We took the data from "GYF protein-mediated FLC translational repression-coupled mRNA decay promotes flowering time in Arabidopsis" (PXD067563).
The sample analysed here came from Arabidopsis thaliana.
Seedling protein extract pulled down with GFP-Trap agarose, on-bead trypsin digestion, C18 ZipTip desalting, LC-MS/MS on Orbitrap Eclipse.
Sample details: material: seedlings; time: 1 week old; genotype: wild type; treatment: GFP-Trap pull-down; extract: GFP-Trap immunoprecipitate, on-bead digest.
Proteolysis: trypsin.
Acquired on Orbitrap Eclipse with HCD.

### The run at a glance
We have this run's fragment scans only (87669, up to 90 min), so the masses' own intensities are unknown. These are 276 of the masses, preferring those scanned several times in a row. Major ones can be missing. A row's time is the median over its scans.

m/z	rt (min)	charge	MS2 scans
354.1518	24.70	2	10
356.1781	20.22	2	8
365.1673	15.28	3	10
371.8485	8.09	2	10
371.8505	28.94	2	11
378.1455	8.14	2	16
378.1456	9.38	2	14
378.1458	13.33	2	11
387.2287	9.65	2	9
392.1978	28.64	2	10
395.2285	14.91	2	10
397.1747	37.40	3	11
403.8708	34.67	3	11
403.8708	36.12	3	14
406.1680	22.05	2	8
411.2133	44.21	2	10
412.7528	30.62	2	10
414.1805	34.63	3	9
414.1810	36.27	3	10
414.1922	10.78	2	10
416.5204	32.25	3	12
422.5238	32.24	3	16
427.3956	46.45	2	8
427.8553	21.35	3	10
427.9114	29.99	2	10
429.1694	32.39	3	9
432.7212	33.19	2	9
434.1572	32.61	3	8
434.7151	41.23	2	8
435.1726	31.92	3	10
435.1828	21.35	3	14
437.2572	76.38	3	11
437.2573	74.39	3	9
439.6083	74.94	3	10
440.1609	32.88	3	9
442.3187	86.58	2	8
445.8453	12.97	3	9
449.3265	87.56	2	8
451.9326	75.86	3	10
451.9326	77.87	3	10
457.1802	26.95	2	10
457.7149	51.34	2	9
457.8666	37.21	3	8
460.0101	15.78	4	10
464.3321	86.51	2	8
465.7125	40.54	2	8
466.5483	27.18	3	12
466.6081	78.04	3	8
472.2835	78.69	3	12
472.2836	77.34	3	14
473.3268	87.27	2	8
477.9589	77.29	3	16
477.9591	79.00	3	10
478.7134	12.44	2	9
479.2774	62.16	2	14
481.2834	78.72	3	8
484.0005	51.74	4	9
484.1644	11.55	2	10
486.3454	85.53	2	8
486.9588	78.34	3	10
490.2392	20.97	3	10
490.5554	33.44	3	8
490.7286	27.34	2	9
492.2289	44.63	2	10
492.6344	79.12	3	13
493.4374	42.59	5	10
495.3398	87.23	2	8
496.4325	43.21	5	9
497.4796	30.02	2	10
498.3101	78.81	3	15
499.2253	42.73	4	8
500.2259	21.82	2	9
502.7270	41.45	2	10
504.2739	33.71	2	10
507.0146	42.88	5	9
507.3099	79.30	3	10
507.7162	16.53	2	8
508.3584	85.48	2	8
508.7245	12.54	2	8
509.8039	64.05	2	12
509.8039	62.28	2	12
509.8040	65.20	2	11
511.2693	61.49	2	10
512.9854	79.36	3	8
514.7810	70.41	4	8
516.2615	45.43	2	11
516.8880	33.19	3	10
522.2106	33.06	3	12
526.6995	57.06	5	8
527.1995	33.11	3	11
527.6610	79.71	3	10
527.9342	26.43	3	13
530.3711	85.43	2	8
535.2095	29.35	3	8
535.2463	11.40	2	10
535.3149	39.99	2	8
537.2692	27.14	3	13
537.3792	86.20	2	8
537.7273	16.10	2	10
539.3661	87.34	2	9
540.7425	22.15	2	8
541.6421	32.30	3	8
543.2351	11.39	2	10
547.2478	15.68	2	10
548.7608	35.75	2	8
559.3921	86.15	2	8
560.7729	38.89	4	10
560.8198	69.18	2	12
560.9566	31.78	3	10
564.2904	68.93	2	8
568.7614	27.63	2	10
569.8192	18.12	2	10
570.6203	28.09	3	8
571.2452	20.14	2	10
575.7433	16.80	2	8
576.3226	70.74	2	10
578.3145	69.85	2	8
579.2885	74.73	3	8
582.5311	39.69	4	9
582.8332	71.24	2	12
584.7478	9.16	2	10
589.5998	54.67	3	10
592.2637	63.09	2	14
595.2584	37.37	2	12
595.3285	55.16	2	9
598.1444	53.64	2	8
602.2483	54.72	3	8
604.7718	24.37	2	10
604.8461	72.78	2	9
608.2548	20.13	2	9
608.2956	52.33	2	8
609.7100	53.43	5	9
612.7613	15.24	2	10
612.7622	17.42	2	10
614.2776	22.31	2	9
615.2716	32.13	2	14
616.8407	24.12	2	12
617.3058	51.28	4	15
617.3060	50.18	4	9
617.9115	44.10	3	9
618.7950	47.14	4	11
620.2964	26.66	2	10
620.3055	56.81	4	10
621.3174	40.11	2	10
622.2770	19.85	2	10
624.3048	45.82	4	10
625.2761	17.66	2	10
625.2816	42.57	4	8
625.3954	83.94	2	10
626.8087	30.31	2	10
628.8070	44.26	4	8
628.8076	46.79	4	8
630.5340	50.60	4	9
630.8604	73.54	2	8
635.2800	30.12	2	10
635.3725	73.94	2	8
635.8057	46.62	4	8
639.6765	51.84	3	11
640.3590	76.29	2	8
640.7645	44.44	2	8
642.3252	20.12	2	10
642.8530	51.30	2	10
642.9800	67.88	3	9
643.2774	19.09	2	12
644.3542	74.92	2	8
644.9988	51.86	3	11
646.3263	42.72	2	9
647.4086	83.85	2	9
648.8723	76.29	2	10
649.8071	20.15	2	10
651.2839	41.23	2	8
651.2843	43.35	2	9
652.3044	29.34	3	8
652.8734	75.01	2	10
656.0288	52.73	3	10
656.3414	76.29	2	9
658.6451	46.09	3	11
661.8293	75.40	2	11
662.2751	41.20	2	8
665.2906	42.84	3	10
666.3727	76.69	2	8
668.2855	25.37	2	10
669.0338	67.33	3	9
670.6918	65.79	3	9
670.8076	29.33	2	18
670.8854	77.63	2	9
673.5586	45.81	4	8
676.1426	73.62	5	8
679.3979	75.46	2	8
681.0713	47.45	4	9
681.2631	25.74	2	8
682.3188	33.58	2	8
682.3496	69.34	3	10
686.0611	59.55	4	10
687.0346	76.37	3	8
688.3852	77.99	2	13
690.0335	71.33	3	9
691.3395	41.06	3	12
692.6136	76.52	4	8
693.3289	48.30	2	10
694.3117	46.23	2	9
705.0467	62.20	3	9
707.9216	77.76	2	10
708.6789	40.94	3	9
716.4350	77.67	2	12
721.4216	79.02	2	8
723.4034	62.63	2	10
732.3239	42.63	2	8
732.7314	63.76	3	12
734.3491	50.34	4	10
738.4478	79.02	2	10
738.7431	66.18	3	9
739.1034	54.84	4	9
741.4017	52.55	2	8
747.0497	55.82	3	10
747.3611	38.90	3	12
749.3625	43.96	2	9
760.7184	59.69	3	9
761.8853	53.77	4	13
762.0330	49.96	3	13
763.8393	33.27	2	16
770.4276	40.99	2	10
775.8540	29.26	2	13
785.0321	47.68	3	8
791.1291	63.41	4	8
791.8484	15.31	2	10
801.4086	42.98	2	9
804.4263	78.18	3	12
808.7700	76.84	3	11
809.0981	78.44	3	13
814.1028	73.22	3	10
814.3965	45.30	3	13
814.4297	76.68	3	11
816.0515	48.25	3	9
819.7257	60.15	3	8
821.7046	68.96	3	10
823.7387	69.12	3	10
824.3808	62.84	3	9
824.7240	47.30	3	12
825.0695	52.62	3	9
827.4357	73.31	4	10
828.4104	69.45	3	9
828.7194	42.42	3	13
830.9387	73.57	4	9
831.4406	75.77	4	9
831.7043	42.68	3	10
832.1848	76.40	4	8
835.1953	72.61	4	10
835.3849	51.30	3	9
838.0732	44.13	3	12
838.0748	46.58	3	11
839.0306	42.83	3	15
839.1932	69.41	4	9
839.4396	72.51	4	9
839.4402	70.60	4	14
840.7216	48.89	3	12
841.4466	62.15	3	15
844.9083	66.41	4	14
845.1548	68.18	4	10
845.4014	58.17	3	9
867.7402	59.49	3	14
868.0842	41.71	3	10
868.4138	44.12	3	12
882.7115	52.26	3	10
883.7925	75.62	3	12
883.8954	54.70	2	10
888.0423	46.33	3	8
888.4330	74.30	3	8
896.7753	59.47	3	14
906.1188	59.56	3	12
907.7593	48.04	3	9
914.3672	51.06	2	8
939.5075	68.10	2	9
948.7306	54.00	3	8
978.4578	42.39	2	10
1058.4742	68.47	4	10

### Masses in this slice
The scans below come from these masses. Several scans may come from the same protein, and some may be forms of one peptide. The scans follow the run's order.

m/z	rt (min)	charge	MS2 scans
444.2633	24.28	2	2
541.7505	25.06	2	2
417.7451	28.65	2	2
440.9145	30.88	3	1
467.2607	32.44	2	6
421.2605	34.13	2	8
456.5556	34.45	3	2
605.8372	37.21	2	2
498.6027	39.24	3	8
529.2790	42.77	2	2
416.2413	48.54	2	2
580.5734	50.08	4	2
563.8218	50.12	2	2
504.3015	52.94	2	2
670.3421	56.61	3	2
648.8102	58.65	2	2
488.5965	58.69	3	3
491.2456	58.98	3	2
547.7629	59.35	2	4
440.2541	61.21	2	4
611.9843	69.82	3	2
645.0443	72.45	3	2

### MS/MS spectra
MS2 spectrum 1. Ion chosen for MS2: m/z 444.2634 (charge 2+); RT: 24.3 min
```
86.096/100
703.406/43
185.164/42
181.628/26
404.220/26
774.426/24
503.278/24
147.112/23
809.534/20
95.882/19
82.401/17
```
Proposed sequence: LASIVAGEK - near certain, 99%
Protein: hypothetical protein (AT9943_LOCUS14718, A0A7G2EZS6)
Peak identities: 86.096: imm. L/I, 147.112: y1+, 404.220: y4+, 503.278: y5+, 703.406: y7+, 774.426: y8+

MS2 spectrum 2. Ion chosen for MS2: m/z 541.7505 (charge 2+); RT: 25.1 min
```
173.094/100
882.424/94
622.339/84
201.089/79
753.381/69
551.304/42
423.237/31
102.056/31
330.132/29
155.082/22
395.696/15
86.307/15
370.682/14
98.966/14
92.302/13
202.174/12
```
Proposed sequence: AEEMAQTFR - near certain, 99%
Protein: Small ribosomal subunit protein bS1c (RPS1, Q93VC7)
Peak identities: 102.056: imm. E, 173.094: a2+, 201.089: b2+, 330.132: b3+, 423.237: y3+, 551.304: y4+, 622.339: y5+, 753.381: y6+, 882.424: y7+

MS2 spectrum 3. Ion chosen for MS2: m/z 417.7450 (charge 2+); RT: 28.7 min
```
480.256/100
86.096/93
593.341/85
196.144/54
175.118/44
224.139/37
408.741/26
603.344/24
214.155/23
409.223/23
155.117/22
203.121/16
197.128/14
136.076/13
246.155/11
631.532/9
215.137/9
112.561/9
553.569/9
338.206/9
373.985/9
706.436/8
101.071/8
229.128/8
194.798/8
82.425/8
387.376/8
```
Proposed sequence: QLIAYAR - near certain, 99%
Protein: ATP-citrate synthase beta chain protein 1 (ACLB-1, Q9C522) (or a close relative)
Peak identities: 86.096: imm. L/I, 101.071: a1+, 136.076: imm. Y, 175.118: y1+, 214.155: a2+, 224.139: b2-H2O+, 229.128: y2-NH3+, 246.155: y2+, 338.206: b3-NH3+, 408.741: prec-H2O++, 409.223: y3+, 480.256: y4+, 593.341: y5+, 706.436: y6+

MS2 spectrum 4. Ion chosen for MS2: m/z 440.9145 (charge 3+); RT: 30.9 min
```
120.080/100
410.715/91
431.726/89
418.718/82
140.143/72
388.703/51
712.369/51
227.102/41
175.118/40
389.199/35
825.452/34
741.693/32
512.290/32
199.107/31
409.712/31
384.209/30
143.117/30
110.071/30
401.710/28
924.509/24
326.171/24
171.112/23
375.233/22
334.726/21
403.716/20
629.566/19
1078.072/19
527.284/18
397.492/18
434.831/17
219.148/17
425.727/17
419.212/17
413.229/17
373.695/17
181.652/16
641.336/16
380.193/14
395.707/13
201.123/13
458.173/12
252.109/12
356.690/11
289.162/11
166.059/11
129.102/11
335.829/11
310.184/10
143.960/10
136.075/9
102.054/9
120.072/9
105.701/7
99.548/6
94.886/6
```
Proposed sequence: VAPEVIAEHTVR - near certain, 99%
Protein: Fructose-bisphosphate aldolase 6, cytosolic (FBA6, Q9SJQ9)
Peak identities: 102.054: imm. E, 110.071: imm. H, 143.117: a2+, 171.112: b2+, 175.118: y1+, 326.171: int PEV, 356.690: y6++, 375.233: y3+, 384.209: y10+++, 413.229: y7++, 512.290: y4+, 527.284: y9++, 641.336: y5+, 712.369: y6+, 825.452: y7+

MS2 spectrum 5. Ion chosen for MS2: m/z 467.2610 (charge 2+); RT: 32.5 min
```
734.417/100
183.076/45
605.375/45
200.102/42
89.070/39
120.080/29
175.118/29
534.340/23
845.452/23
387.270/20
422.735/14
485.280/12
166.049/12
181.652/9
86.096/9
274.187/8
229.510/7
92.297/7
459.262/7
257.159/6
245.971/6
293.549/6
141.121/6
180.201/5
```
Proposed sequence: AQEAFLVR - near certain, 99%
Protein: Fructose-bisphosphate aldolase 6, cytosolic (FBA6, Q9SJQ9)
Peak identities: 86.096: imm. L/I, 120.080: imm. F, 175.118: y1+, 183.076: b2-NH3+, 200.102: b2+, 257.159: y2-NH3+, 274.187: y2+, 387.270: y3+, 422.735: y7-H2O++, 534.340: y4+, 605.375: y5+, 734.417: y6+, 845.452: y7-NH3+

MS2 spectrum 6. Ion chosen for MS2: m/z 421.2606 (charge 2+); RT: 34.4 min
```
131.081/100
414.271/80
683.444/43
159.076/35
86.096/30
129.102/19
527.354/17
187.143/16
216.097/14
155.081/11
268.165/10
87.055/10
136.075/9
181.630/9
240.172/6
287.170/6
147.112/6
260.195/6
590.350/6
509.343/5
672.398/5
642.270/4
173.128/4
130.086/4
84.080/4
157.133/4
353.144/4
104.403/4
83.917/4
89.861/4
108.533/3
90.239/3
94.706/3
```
Proposed sequence: SAGVLPGIK - near certain, 99%
Protein: Fructose-bisphosphate aldolase 6, cytosolic (FBA6, Q9SJQ9)
Peak identities: 84.080: imm. K-NH3, 86.096: imm. L/I, 129.102: y1-H2O+, 130.086: y1-NH3+, 131.081: a2+, 147.112: y1+, 155.081: int PG, 159.076: b2+, 216.097: b3+, 260.195: y2+, 268.165: int LPG, 414.271: y4+, 527.354: y5+, 683.444: y7+

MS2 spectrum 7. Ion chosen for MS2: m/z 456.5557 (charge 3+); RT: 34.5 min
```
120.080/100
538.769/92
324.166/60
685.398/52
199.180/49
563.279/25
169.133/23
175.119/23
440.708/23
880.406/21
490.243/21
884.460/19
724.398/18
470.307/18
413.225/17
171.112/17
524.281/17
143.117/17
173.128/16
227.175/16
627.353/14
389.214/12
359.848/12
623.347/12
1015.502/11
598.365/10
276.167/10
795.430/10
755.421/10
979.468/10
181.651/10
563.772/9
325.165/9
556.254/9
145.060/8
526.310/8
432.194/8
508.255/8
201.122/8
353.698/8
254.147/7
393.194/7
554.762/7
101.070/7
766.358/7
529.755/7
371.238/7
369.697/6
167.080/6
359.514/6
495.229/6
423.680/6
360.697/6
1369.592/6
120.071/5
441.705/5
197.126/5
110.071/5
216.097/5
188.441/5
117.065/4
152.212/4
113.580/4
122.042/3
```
Proposed sequence: unidentified
A peptide near this m/z would explain some peaks: LLQMEQTLHTR [z=3] - 175.119: y1+, 227.175: b2+, 276.167: y2+, 413.225: y3+, 526.310: y4+, 627.353: y5+, 755.421: y6+, 884.460: y7+, 1015.502: y8+

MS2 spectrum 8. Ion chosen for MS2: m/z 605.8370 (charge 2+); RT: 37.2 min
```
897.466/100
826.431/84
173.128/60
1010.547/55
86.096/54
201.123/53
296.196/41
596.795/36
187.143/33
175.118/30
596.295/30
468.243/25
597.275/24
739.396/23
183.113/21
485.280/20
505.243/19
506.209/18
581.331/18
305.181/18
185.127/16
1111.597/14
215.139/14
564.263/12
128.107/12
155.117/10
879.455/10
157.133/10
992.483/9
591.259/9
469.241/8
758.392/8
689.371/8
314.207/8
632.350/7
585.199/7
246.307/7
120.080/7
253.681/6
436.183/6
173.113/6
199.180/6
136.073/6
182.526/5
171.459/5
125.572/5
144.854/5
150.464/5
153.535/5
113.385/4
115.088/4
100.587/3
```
Proposed sequence: VTIASSAIYSAK - near certain, 99%
Protein: Acyl-coenzyme A oxidase 3, peroxisomal (ACX3, P0CZ23) (or a close relative)
Peak identities: 86.096: imm. L/I, 136.073: imm. Y, 157.133: int IA-CO, 173.128: a2+, 183.113: b2-H2O+, 185.127: int IA, 187.143: int TI-CO, 201.123: b2+, 215.139: int TI, 296.196: b3-H2O+, 305.181: y3+, 314.207: b3+, 468.243: y4+, 581.331: y5+, 739.396: y7+, 826.431: y8+, 879.455: y9-H2O+, 897.466: y9+, 1010.547: y10+, 1111.597: y11+

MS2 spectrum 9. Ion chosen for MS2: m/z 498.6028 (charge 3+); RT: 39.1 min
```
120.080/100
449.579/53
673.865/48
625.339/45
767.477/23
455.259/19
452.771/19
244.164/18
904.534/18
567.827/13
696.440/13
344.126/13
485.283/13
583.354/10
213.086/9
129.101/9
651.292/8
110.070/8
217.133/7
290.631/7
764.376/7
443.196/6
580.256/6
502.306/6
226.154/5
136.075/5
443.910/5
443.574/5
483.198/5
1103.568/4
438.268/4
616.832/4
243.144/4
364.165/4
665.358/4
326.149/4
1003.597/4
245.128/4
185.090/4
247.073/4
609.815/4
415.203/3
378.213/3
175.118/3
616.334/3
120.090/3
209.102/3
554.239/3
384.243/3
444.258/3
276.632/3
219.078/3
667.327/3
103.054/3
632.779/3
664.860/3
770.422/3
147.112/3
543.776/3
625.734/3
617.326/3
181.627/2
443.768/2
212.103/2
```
Proposed sequence: FPDMVHALKPNPK - near certain, 99%
Protein: Catalase-2 (CAT2, P25819) (or a close relative)
Peak identities: 110.070: imm. H, 120.080: imm. F, 129.101: y1-H2O+, 147.112: y1+, 185.090: int PD-CO, 209.102: int HA, 212.103: int PN, 213.086: int PD, 217.133: a2+, 219.078: int DM-CO, 226.154: y2-H2O+, 244.164: y2+, 245.128: b2+, 247.073: int DM, 344.126: int PDM, 364.165: b6++, 384.243: y7++, 443.196: int PDMV, 444.258: y8-NH3++, 449.579: y12+++, 452.771: y8++, 455.259: y4+, 483.198: int DMVH, 502.306: y9++, 567.827: y10++, 580.256: int PDMVH, 583.354: y5+, 616.334: y11-H2O++, 616.832: y11-NH3++, 625.339: y11++, 651.292: int PDMVHA, 664.860: y12-H2O++, 665.358: y12-NH3++, 673.865: y12++, 696.440: y6+, 767.477: y7+, 904.534: y8+, 1003.597: y9+

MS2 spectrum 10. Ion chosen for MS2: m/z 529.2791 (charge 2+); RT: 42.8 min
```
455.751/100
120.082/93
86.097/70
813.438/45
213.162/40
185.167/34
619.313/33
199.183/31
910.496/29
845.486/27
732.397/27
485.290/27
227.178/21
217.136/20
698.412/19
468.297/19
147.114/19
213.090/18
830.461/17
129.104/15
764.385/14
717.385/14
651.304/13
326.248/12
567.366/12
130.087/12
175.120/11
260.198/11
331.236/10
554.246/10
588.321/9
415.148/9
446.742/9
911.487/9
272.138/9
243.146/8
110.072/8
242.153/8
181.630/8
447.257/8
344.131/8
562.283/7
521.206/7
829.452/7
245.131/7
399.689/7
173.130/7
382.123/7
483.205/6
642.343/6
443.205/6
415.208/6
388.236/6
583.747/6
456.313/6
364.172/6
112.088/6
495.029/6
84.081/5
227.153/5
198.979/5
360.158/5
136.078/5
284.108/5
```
Against scan 9, the neutral mass is about 436.24 Da lighter. The peaks in common include scan 9's b2+, b6++ and y1+. Moved by the same mass, divided by the ion's charge: scan 9's y6+ to 260.198 (y2+ here), y7+ to 331.236 (y3+ here), y8+ to 468.297 (y4+ here), y9+ to 567.366 (y5+ here), y12++ to 455.751 (y8++ here).
Proposed sequence: FPDMVHALK - near certain, 99%
Protein: Catalase-2 (CAT2, P25819) (or a close relative)
Peak identities: 84.081: imm. K-NH3, 86.097: imm. L/I, 110.072: imm. H, 120.082: imm. F, 129.104: y1-H2O+, 130.087: y1-NH3+, 147.114: y1+, 213.090: int PD, 217.136: a2+, 245.131: b2+, 260.198: y2+, 331.236: y3+, 344.131: int PDM, 360.158: b3+, 364.172: b6++, 399.689: b7++, 446.742: y8-H2O++, 455.751: y8++, 468.297: y4+, 483.205: int DMVH, 567.366: y5+, 698.412: y6+, 813.438: y7+, 910.496: y8+

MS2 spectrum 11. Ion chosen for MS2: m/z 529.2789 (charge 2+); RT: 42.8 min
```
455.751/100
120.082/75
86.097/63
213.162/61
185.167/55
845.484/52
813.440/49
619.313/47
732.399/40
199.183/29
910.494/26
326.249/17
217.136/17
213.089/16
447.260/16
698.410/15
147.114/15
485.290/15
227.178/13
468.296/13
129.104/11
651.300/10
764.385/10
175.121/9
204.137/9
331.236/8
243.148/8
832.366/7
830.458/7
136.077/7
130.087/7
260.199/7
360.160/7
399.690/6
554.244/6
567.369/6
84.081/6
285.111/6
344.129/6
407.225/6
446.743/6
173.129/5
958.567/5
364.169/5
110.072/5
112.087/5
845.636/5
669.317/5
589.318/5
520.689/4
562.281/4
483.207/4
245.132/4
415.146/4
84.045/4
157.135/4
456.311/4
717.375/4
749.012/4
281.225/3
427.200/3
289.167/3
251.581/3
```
The same precursor as scan 10 and at about the same time. Recurring here: scan 10's y2+, y3+, y4+, y5+, y6+, y7+, y8+ and y8++.
Proposed sequence: FPDMVHALK - near certain, 99%
Protein: Catalase-2 (CAT2, P25819) (or a close relative)
Peak identities: 84.081: imm. K-NH3, 86.097: imm. L/I, 110.072: imm. H, 120.082: imm. F, 129.104: y1-H2O+, 130.087: y1-NH3+, 147.114: y1+, 213.089: int PD, 217.136: a2+, 245.132: b2+, 260.199: y2+, 331.236: y3+, 344.129: int PDM, 360.160: b3+, 364.169: b6++, 399.690: b7++, 407.225: y7++, 446.743: y8-H2O++, 455.751: y8++, 468.296: y4+, 483.207: int DMVH, 567.369: y5+, 651.300: int PDMVHA, 698.410: y6+, 813.440: y7+, 910.494: y8+

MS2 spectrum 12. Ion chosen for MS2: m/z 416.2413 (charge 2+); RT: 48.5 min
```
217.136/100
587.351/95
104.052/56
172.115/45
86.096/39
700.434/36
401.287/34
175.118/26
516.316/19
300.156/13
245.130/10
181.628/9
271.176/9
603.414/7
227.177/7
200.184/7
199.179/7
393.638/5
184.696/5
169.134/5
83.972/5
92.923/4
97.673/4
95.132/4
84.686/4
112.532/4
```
Proposed sequence: MLADILR - near certain, 99%
Protein: Probable fructokinase-7 (At5g51830, Q9FLH8)
Peak identities: 86.096: imm. L/I, 104.052: imm. M, 175.118: y1+, 199.179: int IL-CO, 217.136: a2+, 227.177: int IL, 245.130: b2+, 271.176: y2-NH3+, 300.156: int LAD, 401.287: y3+, 516.316: y4+, 587.351: y5+, 700.434: y6+

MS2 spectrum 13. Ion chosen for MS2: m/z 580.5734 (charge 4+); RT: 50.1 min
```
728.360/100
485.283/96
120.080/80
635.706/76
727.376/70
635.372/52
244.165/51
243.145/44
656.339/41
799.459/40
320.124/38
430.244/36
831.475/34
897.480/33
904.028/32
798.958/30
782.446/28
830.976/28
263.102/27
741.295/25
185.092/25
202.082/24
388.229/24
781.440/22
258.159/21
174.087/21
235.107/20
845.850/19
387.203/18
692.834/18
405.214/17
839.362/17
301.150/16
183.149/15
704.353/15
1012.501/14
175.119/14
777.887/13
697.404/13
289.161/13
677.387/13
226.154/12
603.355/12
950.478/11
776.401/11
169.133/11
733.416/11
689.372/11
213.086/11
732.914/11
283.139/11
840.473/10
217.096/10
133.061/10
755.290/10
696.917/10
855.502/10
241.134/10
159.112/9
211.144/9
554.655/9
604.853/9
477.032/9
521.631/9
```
Proposed sequence: NSVDPPIGFALIRPPGHHAVPK - very likely, 90%
Protein: Histone deacetylase 14, chloroplastic (HDA14, Q941D6)
Peak identities: 120.080: imm. F, 174.087: a2+, 202.082: b2+, 226.154: y2-H2O+, 244.165: y2+, 283.139: b3-H2O+, 301.150: b3+, 604.853: y11++, 635.372: y18+++, 635.706: y18+++ 13C, 696.917: y13++, 798.958: y15++, 799.459: y15++ 13C, 855.502: y16++, 904.028: y17++

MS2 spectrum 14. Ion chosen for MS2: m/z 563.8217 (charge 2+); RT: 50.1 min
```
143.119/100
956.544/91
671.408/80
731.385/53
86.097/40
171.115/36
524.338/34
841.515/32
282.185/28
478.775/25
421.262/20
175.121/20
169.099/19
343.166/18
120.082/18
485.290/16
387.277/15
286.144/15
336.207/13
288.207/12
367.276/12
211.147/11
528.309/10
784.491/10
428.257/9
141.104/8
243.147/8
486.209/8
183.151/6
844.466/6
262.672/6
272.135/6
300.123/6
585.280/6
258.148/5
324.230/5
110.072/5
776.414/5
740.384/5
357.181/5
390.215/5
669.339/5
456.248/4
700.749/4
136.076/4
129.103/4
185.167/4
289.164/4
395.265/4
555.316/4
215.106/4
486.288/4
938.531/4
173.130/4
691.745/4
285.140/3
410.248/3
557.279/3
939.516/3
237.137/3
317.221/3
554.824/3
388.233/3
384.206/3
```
Proposed sequence: AVDGIFHVLR - near certain, 99%
Protein: Obg-like ATPase 1 (YchF1, Q9SA73)
Peak identities: 86.097: imm. L/I, 110.072: imm. H, 120.082: imm. F, 143.119: a2+, 171.115: b2+, 175.121: y1+, 215.106: int VD, 237.137: int HV, 258.148: a3+, 285.140: int FH, 286.144: b3+, 288.207: y2+, 336.207: y5++, 343.166: b4+, 384.206: int FHV, 387.277: y3+, 421.262: y7++, 428.257: a5+, 456.248: b5+, 478.775: y8++, 524.338: y4+, 528.309: y9++, 554.824: prec-H2O++, 555.316: prec-NH3++, 671.408: y5+, 740.384: b7+, 784.491: y6+, 841.515: y7+, 938.531: y8-H2O+, 939.516: y8-NH3+, 956.544: y8+
Probable second peptide in the scan: APLIPGMEAVK [z=2] - 169.099: b2+, 282.185: b3+, 317.221: y3+, 731.385: y7+, 844.466: y8+

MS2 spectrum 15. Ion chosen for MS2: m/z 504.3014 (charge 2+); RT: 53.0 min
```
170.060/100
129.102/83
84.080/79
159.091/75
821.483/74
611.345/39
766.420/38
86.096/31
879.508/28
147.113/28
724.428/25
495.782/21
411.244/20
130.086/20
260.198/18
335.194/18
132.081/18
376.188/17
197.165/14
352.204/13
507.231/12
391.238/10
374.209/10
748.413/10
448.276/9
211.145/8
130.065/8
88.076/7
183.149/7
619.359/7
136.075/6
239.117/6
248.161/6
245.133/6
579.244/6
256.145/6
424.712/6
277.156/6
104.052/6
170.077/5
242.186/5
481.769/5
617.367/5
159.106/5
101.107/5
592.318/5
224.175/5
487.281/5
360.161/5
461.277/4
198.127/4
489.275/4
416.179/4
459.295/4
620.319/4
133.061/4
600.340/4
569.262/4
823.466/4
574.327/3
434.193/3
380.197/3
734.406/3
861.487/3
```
Proposed sequence: KLFDIMLK - near certain, 99%
Protein: Uridine 5'-monophosphate synthase (PYRE-F, Q42586)
Peak identities: 84.080: imm. K-NH3, 86.096: imm. L/I, 101.107: a1+, 104.052: imm. M, 129.102: y1-H2O+, 130.086: y1-NH3+, 147.113: y1+, 224.175: b2-H2O+, 242.186: b2+, 260.198: y2+, 360.161: int DIM, 374.209: y3-NH3+, 376.188: int LFD, 391.238: y3+, 489.275: int LFDI, 495.782: prec-NH3++, 507.231: int FDIM, 600.340: b5-NH3+, 617.367: b5+, 619.359: y5+, 748.413: b6+, 766.420: y6+, 861.487: b7+, 879.508: y7+
Probable second peptide in the scan: WPLYLSTK [z=2] - 248.161: y2+, 335.194: y3+, 448.276: y4+, 611.345: y5+, 724.428: y6+, 821.483: y7+

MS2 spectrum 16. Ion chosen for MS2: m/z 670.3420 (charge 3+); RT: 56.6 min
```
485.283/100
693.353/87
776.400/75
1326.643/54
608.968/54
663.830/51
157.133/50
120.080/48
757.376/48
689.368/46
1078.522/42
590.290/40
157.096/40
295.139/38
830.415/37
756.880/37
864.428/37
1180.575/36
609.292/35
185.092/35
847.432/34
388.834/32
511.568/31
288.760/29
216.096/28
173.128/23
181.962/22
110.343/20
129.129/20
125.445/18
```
Proposed sequence: LAPSQSVFTFTHPNFSTK - very likely, 90%
Protein: Protein arginine N-methyltransferase 1.5 (PMRT15, Q8GWT4)
Peak identities: 120.080: imm. F, 157.133: a2+, 590.290: y10++, 608.968: y16+++, 663.830: y11++, 693.353: y6+, 756.880: y13++, 757.376: y13++ 13C, 830.415: y7+, 864.428: y15++, 1078.522: y9+, 1326.643: y11+

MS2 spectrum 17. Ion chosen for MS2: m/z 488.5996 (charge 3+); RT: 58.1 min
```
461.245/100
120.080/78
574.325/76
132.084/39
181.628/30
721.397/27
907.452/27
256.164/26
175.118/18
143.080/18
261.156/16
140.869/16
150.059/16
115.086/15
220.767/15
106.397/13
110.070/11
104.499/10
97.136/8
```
Proposed sequence: AAILSTDAFLTNAR - near certain, 99%
Protein: Protein arginine N-methyltransferase 1.5 (PMRT15, Q8GWT4)
Peak identities: 115.086: a2+, 120.080: imm. F, 143.080: b2+, 175.118: y1+, 256.164: b3+, 461.245: y4+, 574.325: y5+, 721.397: y6+, 907.452: y8+

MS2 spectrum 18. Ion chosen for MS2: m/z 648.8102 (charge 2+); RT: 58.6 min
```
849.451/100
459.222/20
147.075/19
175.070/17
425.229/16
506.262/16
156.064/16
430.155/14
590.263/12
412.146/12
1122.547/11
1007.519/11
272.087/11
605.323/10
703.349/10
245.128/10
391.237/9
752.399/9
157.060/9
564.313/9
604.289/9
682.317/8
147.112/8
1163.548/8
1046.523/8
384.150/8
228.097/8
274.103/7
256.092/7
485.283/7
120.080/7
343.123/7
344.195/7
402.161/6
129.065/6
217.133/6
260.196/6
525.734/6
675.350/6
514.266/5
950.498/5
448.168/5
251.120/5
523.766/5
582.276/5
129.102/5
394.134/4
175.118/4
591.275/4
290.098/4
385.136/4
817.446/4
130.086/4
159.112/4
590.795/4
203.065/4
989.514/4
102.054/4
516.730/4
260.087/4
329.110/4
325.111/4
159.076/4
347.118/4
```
Proposed sequence: SSDGTPFVDMLK - near certain, 99%
Protein: Fructose-bisphosphate aldolase 6, cytosolic (FBA6, Q9SJQ9)
Peak identities: 120.080: imm. F, 129.102: y1-H2O+, 130.086: y1-NH3+, 147.075: a2+, 147.112: y1+, 157.060: b2-H2O+, 159.076: int GT, 175.070: b2+, 203.065: int SD, 217.133: int PF-CO, 245.128: int PF, 256.092: int DGT-H2O, 260.087: int SDG, 260.196: y2+, 272.087: b3-H2O+, 274.103: int DGT, 290.098: b3+, 329.110: b4-H2O+, 344.195: int PFV, 347.118: b4+, 391.237: y3+, 425.229: y7++, 430.155: b5-H2O+, 448.168: b5+, 459.222: int PFVD, 506.262: y4+, 590.263: int PFVDM, 703.349: int PFVDML, 752.399: y6+, 849.451: y7+, 950.498: y8+, 989.514: y9-H2O+, 1007.519: y9+, 1122.547: y10+

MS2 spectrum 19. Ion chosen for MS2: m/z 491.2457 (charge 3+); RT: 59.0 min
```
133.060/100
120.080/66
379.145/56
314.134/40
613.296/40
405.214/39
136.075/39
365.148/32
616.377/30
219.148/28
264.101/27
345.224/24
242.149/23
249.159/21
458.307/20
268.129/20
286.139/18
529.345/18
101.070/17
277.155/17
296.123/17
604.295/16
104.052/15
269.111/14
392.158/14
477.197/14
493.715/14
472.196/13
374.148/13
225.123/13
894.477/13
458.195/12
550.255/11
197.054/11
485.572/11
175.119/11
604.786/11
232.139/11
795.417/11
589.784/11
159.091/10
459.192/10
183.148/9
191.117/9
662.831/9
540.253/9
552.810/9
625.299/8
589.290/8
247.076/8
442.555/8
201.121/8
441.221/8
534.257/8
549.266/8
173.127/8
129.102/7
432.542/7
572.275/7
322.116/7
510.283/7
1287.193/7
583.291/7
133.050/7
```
Proposed sequence: FVQAGSEVSALLGR plus a calcium ion in place of two protons (+37.947 Da), site not determined - very likely, 90%
Protein: ATP synthase subunit beta, chloroplastic (atpB, P19366)
Peak identities: 101.070: imm. Q, 120.080: imm. F, 175.119: y1+, 219.148: a2+, 232.139: y2+, 345.224: y3+, 458.307: y4+, 485.572: prec-NH3+++, 529.345: y5+, 549.266: y11++, 604.295: y12-H2O++, 604.786: y12-NH3++, 613.296: y12++, 616.377: y6+, 662.831: y13++

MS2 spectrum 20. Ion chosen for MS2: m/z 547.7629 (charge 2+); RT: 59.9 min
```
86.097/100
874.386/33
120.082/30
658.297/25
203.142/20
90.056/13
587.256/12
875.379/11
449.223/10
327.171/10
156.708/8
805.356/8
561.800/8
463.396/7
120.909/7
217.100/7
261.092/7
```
Proposed sequence: APGTAMEFSLA - near certain, 99%
Protein: Protein DJ-1 homolog A (DJ1A, Q9FPF0)
Peak identities: 86.097: imm. L/I, 90.056: y1+, 120.082: imm. F, 203.142: y2+, 261.092: int ME, 327.171: b4+, 587.256: int PGTAME, 658.297: b7+, 805.356: b8+, 874.386: b9-H2O+

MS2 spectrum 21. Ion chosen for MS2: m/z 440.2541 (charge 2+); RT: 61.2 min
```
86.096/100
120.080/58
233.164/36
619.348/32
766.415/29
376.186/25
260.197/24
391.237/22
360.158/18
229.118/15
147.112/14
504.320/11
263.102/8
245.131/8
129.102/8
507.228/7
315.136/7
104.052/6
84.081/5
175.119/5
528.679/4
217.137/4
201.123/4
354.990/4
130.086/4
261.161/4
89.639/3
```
Compared with scan 15, the neutral mass is about 128.09 Da lighter. Shared peaks include that scan's y1+, y2+, y3+, y5+ and y6+.
Proposed sequence: LFDIMLK - near certain, 99%
Protein: Uridine 5'-monophosphate synthase (PYRE-F, Q42586)
Peak identities: 84.081: imm. K-NH3, 86.096: imm. L/I, 104.052: imm. M, 120.080: imm. F, 129.102: y1-H2O+, 130.086: y1-NH3+, 147.112: y1+, 201.123: int DI-CO, 217.137: int IM-CO, 229.118: int DI, 233.164: a2+, 245.131: int IM, 260.197: y2+, 261.161: b2+, 263.102: int FD, 360.158: int DIM, 376.186: b3+, 391.237: y3+, 504.320: y4+, 507.228: int FDIM, 619.348: y5+, 766.415: y6+

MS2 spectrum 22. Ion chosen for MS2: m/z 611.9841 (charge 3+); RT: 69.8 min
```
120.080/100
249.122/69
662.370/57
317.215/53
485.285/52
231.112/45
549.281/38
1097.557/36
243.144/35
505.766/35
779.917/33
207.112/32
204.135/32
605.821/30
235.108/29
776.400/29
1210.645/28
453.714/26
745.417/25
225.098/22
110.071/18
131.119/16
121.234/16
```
Proposed sequence: EFSFLLSHQLAEDLGK - very likely, 90%
Protein: Acyl-coenzyme A oxidase 3, peroxisomal (ACX3, P0CZ23) (or a close relative)
Peak identities: 110.071: imm. H, 120.080: imm. F, 204.135: y2+, 207.112: int FS-CO, 225.098: int SH, 235.108: int FS, 249.122: a2+, 317.215: y3+, 505.766: y9++, 549.281: y10++, 605.821: y11++, 662.370: y12++, 745.417: y7+, 1097.557: y10+, 1210.645: y11+

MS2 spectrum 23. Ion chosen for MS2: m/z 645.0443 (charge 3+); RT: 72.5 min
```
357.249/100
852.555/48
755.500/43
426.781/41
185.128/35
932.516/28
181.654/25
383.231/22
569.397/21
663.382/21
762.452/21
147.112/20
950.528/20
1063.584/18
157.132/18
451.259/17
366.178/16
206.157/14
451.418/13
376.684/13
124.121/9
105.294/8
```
Proposed sequence: LALIDHVTSMPSVVIPIK - near certain, 99%
Protein: Probable L-cysteine desulfhydrase, chloroplastic (CpNIFS3, Q3E6S9)
Peak identities: 147.112: y1+, 157.132: a2+, 185.128: b2+, 357.249: y3+, 366.178: int IDH, 383.231: int PSVV, 426.781: y8++, 569.397: y5+, 663.382: b6+, 755.500: y7+, 762.452: b7+, 852.555: y8+, 932.516: b9-H2O+, 950.528: b9+

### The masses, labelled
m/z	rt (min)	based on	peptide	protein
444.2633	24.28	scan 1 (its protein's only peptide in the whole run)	LASIVAGEK	hypothetical protein (A0A7G2EZS6) (rests on one peptide)
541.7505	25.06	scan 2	AEEMAQTFR	RPS1
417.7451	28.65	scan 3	QLIAYAR	ACLB-1 (or a close relative)
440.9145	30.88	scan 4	VAPEVIAEHTVR	FBA6
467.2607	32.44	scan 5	AQEAFLVR	FBA6
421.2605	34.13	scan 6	SAGVLPGIK	FBA6
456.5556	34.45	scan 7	unassigned	-
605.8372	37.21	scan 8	VTIASSAIYSAK	ACX3 (or a close relative)
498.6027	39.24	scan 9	FPDMVHALKPNPK	CAT2 (or a close relative)
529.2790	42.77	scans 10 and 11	FPDMVHALK	CAT2 (or a close relative)
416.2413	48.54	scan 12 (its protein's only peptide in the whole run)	MLADILR	At5g51830 (rests on one peptide)
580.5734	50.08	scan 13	NSVDPPIGFALIRPPGHHAVPK	HDA14
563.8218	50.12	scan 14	AVDGIFHVLR	YchF1
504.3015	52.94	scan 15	KLFDIMLK	PYRE-F
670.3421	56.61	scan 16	LAPSQSVFTFTHPNFSTK	PMRT15
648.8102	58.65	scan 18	SSDGTPFVDMLK	FBA6
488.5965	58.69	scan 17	AAILSTDAFLTNAR	PMRT15
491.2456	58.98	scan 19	FVQAGSEVSALLGR plus a calcium ion in place of two protons (+37.947 Da), site not determined	atpB
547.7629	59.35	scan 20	APGTAMEFSLA	DJ1A
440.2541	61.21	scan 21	LFDIMLK	PYRE-F
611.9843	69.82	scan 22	EFSFLLSHQLAEDLGK	ACX3 (or a close relative)
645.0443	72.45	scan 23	LALIDHVTSMPSVVIPIK	CpNIFS3

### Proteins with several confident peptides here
- Scans 4, 5, 6 and 18: 4 peptides of Fructose-bisphosphate aldolase 6, cytosolic (FBA6, Q9SJQ9). These scans cover residues 83-103, 238-249 and 318-325 of its 358 residues.
- Scans 8 and 22: 2 peptides of Acyl-coenzyme A oxidase 3, peroxisomal (ACX3, P0CZ23). These scans cover residues 337-348 and 556-571 of its 675 residues. Each could also come from a close relative.
- Scans 9, 10 and 11: 2 peptides of Catalase-2 (CAT2, P25819). These scans cover residues 151-163 of its 492 residues. Each could also come from a close relative.
- Scans 15 and 21: 2 peptides of Uridine 5'-monophosphate synthase (PYRE-F, Q42586). These scans cover residues 233-240 of its 476 residues.
- Scans 16 and 17: 2 peptides of Protein arginine N-methyltransferase 1.5 (PMRT15, Q8GWT4). These scans cover residues 221-234 and 514-531 of its 642 residues.